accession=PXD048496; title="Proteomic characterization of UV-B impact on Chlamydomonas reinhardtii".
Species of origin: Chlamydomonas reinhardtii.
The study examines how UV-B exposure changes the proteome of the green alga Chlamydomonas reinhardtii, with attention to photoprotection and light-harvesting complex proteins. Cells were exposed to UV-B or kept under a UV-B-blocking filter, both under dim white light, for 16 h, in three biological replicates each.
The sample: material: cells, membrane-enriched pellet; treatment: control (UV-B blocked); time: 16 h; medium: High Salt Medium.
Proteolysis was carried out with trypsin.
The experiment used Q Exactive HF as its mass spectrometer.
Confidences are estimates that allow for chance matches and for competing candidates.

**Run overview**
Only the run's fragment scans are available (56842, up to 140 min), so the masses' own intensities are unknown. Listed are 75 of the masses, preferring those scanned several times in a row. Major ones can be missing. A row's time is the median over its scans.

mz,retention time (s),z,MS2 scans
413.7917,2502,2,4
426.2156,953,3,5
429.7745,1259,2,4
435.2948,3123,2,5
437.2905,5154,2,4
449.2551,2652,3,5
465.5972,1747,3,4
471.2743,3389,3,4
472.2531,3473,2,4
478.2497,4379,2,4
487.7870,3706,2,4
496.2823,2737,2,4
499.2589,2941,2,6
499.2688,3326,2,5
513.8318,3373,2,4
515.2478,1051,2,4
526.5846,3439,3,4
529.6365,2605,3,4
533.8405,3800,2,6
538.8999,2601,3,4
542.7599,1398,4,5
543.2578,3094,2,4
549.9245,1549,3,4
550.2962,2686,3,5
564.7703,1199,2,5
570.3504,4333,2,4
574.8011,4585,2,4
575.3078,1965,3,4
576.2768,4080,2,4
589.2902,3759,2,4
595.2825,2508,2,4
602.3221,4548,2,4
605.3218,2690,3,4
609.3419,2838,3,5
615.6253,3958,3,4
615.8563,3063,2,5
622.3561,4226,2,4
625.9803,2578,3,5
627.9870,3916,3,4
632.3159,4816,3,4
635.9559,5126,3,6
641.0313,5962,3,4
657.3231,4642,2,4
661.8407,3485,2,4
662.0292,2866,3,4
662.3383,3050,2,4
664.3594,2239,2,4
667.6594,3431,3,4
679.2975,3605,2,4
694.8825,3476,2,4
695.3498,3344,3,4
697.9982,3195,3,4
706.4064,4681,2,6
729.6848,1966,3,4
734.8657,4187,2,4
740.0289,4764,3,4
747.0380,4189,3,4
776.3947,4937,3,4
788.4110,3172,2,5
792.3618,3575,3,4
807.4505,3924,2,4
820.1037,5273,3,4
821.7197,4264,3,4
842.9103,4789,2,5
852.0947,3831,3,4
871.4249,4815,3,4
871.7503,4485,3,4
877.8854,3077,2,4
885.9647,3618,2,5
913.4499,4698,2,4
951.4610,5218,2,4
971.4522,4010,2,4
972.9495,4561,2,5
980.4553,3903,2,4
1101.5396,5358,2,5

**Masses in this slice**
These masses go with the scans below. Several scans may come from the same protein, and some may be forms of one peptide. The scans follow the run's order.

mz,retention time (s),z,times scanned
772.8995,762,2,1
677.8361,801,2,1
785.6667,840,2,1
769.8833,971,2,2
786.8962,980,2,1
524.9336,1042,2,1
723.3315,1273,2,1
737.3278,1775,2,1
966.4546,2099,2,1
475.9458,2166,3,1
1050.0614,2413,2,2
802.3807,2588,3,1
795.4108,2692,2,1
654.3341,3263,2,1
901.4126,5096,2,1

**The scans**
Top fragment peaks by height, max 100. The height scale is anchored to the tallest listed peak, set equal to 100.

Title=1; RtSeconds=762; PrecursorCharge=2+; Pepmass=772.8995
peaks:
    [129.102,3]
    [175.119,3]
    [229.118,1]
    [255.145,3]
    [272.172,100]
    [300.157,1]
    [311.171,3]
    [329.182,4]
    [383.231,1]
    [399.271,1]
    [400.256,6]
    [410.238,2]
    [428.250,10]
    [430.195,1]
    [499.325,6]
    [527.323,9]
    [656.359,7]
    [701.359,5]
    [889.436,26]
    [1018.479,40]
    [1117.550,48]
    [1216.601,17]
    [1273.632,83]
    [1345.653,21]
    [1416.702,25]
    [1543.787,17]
Peak assignments: 175.119 = y1 +R; 272.172 = y2 +P; 701.359 = y7; 889.436 = y9 +ST; 1018.479 = y10 +E; 1117.550 = y11 +V; 1345.653 = y13 +EV; 1416.702 = y14 +A; 329.182 = b3 +KAE; 428.250 = b4 +V; 527.323 = b5 +V; 656.359 = b6 +E; 1273.632 = b13; 255.145 = y2-NH3; 311.171 = b3-H2O; 410.238 = b4-H2O; 400.256 = a4; 499.325 = a5; 229.118 = internal-EV; 300.157 = internal-AEV
Suggested sequence: KAEVVESTSGGLDPR
Match confidence: confident
Also possible: none

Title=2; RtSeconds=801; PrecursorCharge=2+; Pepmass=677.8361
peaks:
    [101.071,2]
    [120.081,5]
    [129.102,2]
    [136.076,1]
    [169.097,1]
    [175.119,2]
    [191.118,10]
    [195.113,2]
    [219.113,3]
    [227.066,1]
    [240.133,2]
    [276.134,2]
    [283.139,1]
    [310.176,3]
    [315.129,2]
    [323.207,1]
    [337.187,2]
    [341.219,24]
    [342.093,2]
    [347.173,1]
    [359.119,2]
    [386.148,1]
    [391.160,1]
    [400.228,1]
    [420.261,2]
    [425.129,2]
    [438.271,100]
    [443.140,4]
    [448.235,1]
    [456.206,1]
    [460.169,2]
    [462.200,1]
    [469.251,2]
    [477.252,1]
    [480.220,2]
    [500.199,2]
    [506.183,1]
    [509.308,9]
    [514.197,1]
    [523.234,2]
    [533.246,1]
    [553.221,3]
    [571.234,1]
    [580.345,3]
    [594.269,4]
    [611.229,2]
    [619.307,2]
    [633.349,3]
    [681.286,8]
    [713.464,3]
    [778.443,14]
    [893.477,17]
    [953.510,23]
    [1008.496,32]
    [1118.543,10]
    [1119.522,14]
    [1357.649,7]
Peak assignments: 341.219 = y3 +PPK; 438.271 = y4 +P; 509.308 = y5 +A; 580.345 = y6 +A; 778.443 = y8 +TP; 893.477 = y9 +D; 1008.496 = y10 +D; 219.113 = b2 +AF; 347.173 = b3 +Q; 462.200 = b4 +D; 129.102 = y1-H2O; 323.207 = y3-H2O; 420.261 = y4-H2O; 1118.543 = y11-H2O; 1119.522 = y11-NH3; 191.118 = a2; 169.097 = internal-PA; 195.113 = internal-PP; 240.133 = internal-PAA; 276.134 = internal-FQ; 337.187 = internal-PAAP; 359.119 = internal-QDD; 391.160 = internal-FQD; 460.169 = internal-QDDT; 101.071 = immonium Q; 120.081 = immonium F
Suggested sequence: AFQDDTPAAPPPK
Match confidence: confident
Also possible: none

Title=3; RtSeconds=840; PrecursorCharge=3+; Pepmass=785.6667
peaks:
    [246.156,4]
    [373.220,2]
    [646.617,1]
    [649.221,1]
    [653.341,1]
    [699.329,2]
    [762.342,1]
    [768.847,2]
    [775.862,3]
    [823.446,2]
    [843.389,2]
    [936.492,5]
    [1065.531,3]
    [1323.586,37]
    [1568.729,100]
Peak assignments: 373.220 = y3 +PTR; 936.492 = y8; 1065.531 = y9 +E; 699.329 = y13²⁺
Suggested sequence: TNM[Oxidation]DEFGM[Oxidation]GSSTENSSFKPTR
Match confidence: possible
Also possible: none

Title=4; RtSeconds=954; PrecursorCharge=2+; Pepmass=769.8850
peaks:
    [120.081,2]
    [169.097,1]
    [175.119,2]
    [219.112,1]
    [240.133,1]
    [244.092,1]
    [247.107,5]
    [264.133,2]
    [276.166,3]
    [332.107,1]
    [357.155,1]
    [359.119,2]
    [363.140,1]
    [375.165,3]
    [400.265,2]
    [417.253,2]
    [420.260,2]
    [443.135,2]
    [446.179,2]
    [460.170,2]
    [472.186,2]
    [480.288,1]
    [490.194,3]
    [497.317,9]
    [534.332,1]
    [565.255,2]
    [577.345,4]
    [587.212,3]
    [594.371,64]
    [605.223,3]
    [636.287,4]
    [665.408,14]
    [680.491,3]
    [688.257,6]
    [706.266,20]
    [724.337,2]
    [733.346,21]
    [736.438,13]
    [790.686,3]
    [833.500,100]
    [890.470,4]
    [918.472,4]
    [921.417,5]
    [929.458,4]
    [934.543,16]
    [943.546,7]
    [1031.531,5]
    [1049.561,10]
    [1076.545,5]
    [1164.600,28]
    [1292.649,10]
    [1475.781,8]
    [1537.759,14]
Peak assignments: 175.119 = y1 +R; 400.265 = y3 +PK; 497.317 = y4 +P; 594.371 = y5 +P; 665.408 = y6 +A; 736.438 = y7 +A; 833.500 = y8 +P; 417.253 = y8²⁺; 934.543 = y9 +T; 1049.561 = y10 +D; 1164.600 = y11 +D; 1292.649 = y12 +Q; 247.107 = b2 +[Formyl]-AF; 375.165 = b3 +Q; 490.194 = b4 +D; 605.223 = b5 +D; 706.266 = b6 +T; 480.288 = y4-NH3; 577.345 = y5-NH3; 357.155 = b3-H2O; 472.186 = b4-H2O; 587.212 = b5-H2O; 688.257 = b6-H2O; 219.112 = a2; 169.097 = internal-PA; 240.133 = internal-PAA; 244.092 = internal-QD; 332.107 = internal-DDT; 359.119 = internal-QDD; 420.260 = internal-PPPK; 460.170 = internal-QDDT; 120.081 = immonium F
Suggested sequence: [Formyl]-AFQDDTPAAPPPKR
Match confidence: probable
Also possible: none

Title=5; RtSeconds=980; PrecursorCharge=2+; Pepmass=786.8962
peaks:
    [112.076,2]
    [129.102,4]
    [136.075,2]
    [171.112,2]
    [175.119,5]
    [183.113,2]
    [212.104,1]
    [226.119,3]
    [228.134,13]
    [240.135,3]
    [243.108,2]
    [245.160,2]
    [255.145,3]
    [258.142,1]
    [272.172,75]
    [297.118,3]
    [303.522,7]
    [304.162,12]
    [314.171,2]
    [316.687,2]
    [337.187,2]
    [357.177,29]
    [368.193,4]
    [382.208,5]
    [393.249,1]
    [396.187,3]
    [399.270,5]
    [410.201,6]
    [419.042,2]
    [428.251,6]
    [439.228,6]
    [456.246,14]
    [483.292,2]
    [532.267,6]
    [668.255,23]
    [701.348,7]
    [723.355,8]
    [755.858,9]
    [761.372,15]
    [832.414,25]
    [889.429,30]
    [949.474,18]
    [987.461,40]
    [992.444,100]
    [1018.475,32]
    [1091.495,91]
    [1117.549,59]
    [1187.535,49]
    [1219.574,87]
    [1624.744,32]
Relative to scan 1, this peptide measures about 27.99 Da heavier. Shared peaks include scan 1's y1, y2, y9, y10 and y11. Shifted by that mass: scan 1's b3 to 357.177, b4 to 456.246.
Peak assignments: 175.119 = y1 +R; 272.172 = y2 +P; 889.429 = y9; 1018.475 = y10 +E; 1117.549 = y11 +V; 228.134 = b2 +K[Formyl]A; 357.177 = b3 +E; 456.246 = b4 +V; 255.145 = y2-NH3; 129.102 = a1; 428.251 = a4
Suggested sequence: K[Formyl]AEVVESTSGGLDPR
Match confidence: possible
Also possible: [Formyl]-KAEVVESTSGGLDPR (unlikely)
Localization is not certain.

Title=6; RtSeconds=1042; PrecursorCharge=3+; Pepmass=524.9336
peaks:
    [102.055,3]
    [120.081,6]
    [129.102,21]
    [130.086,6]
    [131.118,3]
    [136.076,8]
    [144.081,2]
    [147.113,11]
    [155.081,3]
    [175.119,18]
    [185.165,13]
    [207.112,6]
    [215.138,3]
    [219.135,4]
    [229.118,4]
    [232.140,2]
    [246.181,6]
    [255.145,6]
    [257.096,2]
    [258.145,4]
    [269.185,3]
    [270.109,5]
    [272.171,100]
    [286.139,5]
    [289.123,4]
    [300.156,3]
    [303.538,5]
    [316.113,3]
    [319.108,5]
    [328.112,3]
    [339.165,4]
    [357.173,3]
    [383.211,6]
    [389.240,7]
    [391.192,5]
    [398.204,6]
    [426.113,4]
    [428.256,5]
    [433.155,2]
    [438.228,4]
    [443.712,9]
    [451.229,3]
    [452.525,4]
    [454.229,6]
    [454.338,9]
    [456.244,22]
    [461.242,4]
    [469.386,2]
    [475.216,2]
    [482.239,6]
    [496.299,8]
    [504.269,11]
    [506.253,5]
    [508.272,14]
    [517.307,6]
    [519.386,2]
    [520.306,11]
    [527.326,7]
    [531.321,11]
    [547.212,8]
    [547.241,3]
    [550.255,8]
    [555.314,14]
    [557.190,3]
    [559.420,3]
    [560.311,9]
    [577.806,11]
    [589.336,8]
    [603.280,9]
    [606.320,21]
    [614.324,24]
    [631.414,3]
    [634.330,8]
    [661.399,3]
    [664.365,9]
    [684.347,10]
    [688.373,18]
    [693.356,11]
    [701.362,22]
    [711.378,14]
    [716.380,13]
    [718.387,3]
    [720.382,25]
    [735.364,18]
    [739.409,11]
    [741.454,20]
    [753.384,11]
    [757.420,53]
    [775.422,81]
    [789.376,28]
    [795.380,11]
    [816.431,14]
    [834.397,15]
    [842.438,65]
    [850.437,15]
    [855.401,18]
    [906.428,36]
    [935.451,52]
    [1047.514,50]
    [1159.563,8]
Peak assignments: no assignments
Suggested sequence: none found

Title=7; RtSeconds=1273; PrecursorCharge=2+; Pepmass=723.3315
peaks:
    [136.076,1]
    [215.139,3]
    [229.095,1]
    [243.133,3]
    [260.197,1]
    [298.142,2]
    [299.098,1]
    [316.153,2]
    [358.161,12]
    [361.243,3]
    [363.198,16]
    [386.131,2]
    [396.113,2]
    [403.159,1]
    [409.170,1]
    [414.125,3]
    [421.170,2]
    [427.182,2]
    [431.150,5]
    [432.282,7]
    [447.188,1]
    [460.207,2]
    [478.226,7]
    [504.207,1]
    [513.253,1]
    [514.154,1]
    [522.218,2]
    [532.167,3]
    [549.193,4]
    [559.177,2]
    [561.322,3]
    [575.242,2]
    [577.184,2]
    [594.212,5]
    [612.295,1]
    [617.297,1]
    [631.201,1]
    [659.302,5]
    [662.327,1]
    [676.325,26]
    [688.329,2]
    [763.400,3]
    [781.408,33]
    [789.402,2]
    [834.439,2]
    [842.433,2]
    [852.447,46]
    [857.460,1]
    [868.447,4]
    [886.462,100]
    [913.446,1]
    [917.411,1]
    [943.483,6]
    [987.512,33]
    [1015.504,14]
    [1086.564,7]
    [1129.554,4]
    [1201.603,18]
Peak assignments: 260.197 = y2 +LK; 361.243 = y3 +T; 432.282 = y4 +A; 561.322 = y5 +E; 781.408 = y7 +GY; 852.447 = y8 +A; 1015.504 = y9 +Y; 1129.554 = y10 +N; 431.150 = b4; 594.212 = b5 +Y; 763.400 = y7-H2O; 834.439 = y8-H2O; 299.098 = b3-H2O; 414.125 = b4-NH3; 577.184 = b5-NH3; 403.159 = a4; 421.170 = internal-AGYE; 136.076 = immonium Y
Suggested sequence: DSNNYAGYEATLK
Match confidence: confident
Also possible: none
Further peaks fit a co-eluting peptide: IEDVTPIPTDSTR, 2+, precursor 722.37. Ions: 243.133 = b2; 358.161 = b3; 363.198 = y3; 478.226 = y4; 676.325 = y6; 886.462 = y8; 987.512 = y9; 1201.603 = y11

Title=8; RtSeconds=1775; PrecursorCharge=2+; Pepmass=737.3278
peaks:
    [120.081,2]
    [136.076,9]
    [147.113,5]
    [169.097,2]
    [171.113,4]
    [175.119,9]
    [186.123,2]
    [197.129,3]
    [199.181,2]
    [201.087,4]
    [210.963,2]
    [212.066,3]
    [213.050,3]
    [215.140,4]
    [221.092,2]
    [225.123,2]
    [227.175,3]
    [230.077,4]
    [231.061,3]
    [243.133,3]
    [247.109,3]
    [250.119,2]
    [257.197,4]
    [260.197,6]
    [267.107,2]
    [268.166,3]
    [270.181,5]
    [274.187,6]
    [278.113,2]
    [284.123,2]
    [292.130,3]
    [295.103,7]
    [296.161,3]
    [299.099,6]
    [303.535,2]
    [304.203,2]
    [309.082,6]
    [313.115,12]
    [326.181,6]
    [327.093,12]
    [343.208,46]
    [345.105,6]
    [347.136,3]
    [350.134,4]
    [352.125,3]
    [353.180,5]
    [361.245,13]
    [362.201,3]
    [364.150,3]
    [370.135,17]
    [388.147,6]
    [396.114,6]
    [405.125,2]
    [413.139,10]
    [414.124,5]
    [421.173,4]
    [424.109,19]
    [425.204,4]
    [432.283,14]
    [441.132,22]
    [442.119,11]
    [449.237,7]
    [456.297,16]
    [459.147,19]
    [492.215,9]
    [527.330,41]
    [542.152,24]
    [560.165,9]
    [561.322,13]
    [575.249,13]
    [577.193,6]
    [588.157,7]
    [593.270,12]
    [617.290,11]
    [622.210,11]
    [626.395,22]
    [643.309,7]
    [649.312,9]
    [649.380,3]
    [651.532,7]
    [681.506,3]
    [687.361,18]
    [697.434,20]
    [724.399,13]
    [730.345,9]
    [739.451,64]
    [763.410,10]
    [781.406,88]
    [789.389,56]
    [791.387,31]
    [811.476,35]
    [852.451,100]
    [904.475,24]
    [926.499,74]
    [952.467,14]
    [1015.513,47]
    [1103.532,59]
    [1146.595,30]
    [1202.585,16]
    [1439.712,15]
Relative to scan 7, the neutral mass is about 27.99 Da heavier. Shared peaks include that scan's y2, y3, y4, y5, y7, y8 and y9. Moved by the same mass: scan 7's b4 to 459.147, b5 to 622.210.
Peak assignments: 147.113 = y1 +K; 260.197 = y2 +L; 361.245 = y3 +T; 432.283 = y4 +A; 561.322 = y5 +E; 724.399 = y6 +Y; 781.406 = y7 +G; 852.451 = y8 +A; 1015.513 = y9 +Y; 231.061 = b2 +[Formyl]-DS; 345.105 = b3 +N; 459.147 = b4 +N; 622.210 = b5 +Y; 763.410 = y7-H2O; 213.050 = b2-H2O; 327.093 = b3-H2O; 441.132 = b4-H2O; 442.119 = b4-NH3; 292.130 = internal-YAG; 350.134 = internal-GYE; 364.150 = internal-YEA; 421.173 = internal-AGYE; 136.076 = immonium Y
Suggested sequence: [Formyl]-DSNNYAGYEATLK
Match confidence: likely
Also possible: none

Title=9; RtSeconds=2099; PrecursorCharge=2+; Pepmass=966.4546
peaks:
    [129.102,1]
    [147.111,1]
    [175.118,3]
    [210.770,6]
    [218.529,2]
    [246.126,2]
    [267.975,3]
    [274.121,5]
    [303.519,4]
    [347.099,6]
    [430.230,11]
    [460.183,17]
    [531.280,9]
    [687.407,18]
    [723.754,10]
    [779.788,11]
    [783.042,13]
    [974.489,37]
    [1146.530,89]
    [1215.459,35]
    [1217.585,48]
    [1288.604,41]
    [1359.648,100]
Peak assignments: 175.118 = y1 +R; 687.407 = y7; 974.489 = y10 +GDD; 1146.530 = y12 +GD; 1217.585 = y13 +A; 1288.604 = y14 +A; 1359.648 = y15 +A; 274.121 = b2 +LC[Carbamidomethyl]; 460.183 = b4 +AD; 246.126 = a2; 347.099 = internal-C[Carbamidomethyl]AD
Suggested sequence: LC[Carbamidomethyl]ADIAAAGDGDDASAAIVR
Match confidence: probable
Also possible: none

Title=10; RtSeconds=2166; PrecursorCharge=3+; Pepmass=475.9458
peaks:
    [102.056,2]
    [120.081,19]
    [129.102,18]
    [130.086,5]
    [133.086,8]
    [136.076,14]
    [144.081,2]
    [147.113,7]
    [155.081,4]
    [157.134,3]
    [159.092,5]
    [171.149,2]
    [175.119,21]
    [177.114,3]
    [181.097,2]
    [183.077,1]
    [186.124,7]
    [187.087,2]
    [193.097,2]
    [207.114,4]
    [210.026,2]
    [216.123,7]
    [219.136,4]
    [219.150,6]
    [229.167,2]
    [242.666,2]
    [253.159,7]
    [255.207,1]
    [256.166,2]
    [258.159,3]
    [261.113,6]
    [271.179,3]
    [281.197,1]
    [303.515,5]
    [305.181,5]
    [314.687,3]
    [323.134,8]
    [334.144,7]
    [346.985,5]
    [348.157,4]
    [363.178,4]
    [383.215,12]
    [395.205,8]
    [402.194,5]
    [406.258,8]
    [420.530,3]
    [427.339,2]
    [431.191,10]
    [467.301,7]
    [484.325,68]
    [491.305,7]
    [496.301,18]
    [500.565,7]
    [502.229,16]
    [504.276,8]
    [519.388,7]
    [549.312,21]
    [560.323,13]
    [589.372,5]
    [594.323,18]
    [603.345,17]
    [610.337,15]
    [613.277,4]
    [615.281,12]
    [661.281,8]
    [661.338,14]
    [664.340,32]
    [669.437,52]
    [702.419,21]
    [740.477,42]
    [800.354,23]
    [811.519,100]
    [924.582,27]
Peak assignments: 175.119 = y1 +R; 484.325 = y4 +PVL; 242.666 = y4²⁺; 669.437 = y6 +GK; 740.477 = y7 +A; 811.519 = y8 +A; 406.258 = y8²⁺; 924.582 = y9 +L; 155.081 = b2 +PG; 431.191 = b4 +FE; 502.229 = b5 +A; 271.179 = y2-NH3; 467.301 = y4-NH3; 186.124 = internal-GK; 256.166 = internal-ALA; 348.157 = internal-FEA; 102.056 = immonium E; 120.081 = immonium F
Suggested sequence: PGFEALAAGKPVLR
Match confidence: confident
Also possible: none

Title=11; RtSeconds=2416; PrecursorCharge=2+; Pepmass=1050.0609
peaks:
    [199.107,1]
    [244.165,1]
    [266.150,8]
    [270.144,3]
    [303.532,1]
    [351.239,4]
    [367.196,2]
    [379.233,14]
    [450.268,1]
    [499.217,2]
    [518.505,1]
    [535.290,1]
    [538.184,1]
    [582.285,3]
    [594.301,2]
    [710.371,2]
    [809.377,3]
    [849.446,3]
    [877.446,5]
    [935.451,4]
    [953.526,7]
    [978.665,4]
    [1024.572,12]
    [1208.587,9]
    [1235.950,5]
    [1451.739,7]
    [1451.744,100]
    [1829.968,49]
Peak assignments: 244.165 = y2 +PK; 953.526 = y9; 1024.572 = y10 +A; 1451.744 = y14; 1829.968 = y18; 199.107 = b2 +[Formyl]-GL; 270.144 = b3 +A; 367.196 = b4 +P; 535.290 = b6 +PA; 266.150 = internal-APP; 379.233 = internal-LAPP; 582.285 = internal-PNVAAE
Suggested sequence: [Formyl]-GLAPPALPQSDAPNVAAEKPK
Match confidence: unlikely
Also possible: none

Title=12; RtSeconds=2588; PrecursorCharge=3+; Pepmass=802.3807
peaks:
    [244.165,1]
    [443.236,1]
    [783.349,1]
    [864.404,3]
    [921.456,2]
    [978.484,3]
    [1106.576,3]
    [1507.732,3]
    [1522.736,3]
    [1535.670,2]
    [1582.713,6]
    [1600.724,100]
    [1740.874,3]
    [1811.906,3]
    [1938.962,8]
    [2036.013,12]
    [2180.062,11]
Peak assignments: 244.165 = y2 +PK; 978.484 = y9; 1106.576 = y10 +K; 1740.874 = y16; 1811.906 = y17 +A
Suggested sequence: DSNNYAGYEATLKSENGVTFPK
Match confidence: possible
Also possible: none

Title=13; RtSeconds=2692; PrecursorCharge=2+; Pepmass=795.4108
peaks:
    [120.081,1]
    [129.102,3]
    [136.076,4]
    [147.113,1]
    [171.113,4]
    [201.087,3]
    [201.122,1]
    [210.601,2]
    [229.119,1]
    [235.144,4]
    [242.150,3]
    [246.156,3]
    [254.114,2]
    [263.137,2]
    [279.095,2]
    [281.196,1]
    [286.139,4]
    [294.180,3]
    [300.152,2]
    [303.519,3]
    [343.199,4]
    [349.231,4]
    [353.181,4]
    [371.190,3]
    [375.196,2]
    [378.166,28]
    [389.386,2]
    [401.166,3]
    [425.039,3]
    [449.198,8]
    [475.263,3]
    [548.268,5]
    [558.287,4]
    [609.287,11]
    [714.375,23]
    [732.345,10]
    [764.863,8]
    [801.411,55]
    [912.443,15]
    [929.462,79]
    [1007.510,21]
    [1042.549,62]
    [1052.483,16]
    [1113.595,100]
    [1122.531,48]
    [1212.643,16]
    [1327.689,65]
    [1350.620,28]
Peak assignments: 246.156 = y2 +AR; 375.196 = y3 +E; 714.375 = y6 +PLE; 801.411 = y7 +S; 929.462 = y8 +Q; 1042.549 = y9 +I; 1113.595 = y10 +A; 1212.643 = y11 +V; 1327.689 = y12 +D; 263.137 = b2 +VY; 378.166 = b3 +D; 548.268 = b5 +VA; 912.443 = y8-NH3; 235.144 = a2; 171.113 = internal-VA; 201.087 = internal-EA; 242.150 = internal-IQ; 279.095 = internal-YD; 286.139 = internal-DVA; 449.198 = internal-YDVA; 136.076 = immonium Y
Suggested sequence: VYDVAIQSPLEEAR
Match confidence: confident
Also possible: none

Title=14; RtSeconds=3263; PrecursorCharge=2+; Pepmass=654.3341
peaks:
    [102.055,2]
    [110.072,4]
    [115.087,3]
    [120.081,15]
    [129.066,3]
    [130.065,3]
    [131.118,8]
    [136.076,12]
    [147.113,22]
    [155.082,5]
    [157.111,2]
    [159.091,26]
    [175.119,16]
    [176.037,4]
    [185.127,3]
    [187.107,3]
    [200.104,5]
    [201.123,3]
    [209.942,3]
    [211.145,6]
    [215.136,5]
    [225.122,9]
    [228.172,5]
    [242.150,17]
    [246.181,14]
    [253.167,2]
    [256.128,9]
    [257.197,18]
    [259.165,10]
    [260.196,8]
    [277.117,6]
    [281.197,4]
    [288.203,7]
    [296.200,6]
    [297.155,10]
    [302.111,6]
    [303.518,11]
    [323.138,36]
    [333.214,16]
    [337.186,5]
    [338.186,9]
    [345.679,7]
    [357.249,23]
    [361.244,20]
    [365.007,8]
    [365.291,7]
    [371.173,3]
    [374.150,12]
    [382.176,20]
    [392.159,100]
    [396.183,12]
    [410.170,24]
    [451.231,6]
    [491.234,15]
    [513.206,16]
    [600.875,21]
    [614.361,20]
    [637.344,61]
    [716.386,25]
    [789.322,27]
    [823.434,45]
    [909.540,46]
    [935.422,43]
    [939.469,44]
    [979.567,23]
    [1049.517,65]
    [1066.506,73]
Peak assignments: 147.113 = y1 +K; 260.196 = y2 +I; 361.244 = y3 +T; 637.344 = y5 +FE; 823.434 = y6 +W; 1066.506 = y8 +QD; 242.150 = b2 +LQ; 225.122 = b2-NH3; 102.055 = immonium E; 120.081 = immonium F; 159.091 = immonium W
Suggested sequence: LQQDWFETIK
Match confidence: confident
Also possible: none

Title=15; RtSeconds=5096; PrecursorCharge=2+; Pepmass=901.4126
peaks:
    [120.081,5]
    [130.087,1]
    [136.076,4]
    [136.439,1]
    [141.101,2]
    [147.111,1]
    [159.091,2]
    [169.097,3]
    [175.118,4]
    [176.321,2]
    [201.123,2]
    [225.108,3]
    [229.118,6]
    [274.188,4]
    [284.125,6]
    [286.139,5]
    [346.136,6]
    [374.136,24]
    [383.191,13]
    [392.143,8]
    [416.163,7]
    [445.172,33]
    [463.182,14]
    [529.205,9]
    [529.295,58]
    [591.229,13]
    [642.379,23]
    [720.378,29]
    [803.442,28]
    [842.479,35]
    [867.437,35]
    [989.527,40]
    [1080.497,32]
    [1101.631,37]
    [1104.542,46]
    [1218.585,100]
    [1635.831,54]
Peak assignments: 175.118 = y1 +R; 274.188 = y2 +V; 720.378 = y6; 867.437 = y7 +F; 229.118 = b2 +ID; 286.139 = b3 +G; 803.442 = y7-CH4SO; 1104.542 = y9-CH4SO; 1218.585 = y10-CH4SO; 201.123 = a2; 120.081 = immonium F; 159.091 = immonium W
Suggested sequence: IDGSFNDWFM[Oxidation]EAVVR
Match confidence: probable
Also possible: none

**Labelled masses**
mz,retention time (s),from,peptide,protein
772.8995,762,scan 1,KAEVVESTSGGLDPR,PETO
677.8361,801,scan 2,AFQDDTPAAPPPK,PETO
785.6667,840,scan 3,TNM[Oxidation]DEFGM[Oxidation]GSSTENSSFKPTR (uncertain),"GATA, if the peptide is right"
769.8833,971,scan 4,[Formyl]-AFQDDTPAAPPPKR,PETO
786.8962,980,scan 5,K[Formyl]AEVVESTSGGLDPR (uncertain),"PETO, if the peptide is right"
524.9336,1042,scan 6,unassigned,-
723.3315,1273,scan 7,DSNNYAGYEATLK,PETO
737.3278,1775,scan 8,[Formyl]-DSNNYAGYEATLK (uncertain),"PETO, if the peptide is right"
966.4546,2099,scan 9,LC[Carbamidomethyl]ADIAAAGDGDDASAAIVR,Uncharacterized protein (A0A2K3D5P3)
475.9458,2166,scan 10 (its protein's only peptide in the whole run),PGFEALAAGKPVLR,Uncharacterized protein (A0A2K3D1N3) (rests on one peptide)
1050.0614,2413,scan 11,[Formyl]-GLAPPALPQSDAPNVAAEKPK (only a guess),"PETO, if the peptide is right"
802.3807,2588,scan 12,DSNNYAGYEATLKSENGVTFPK (uncertain),"PETO, if the peptide is right"
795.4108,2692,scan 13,VYDVAIQSPLEEAR,Threonine dehydratase (A0A2K3DZY2)
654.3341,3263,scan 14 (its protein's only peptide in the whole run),LQQDWFETIK,Uncharacterized protein (A8J1X1) (rests on one peptide)
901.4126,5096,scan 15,IDGSFNDWFM[Oxidation]EAVVR,PETO

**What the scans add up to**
- Scans 1, 2, 4, 7 and 15: 5 peptides of Cytochrome b6-f complex subunit petO, chloroplastic (PETO, Q9LLC6). These scans cover residues 63-76, 101-115 and 136-163 of its 198 residues. Scans 5, 8, 11 and 12 may belong here too.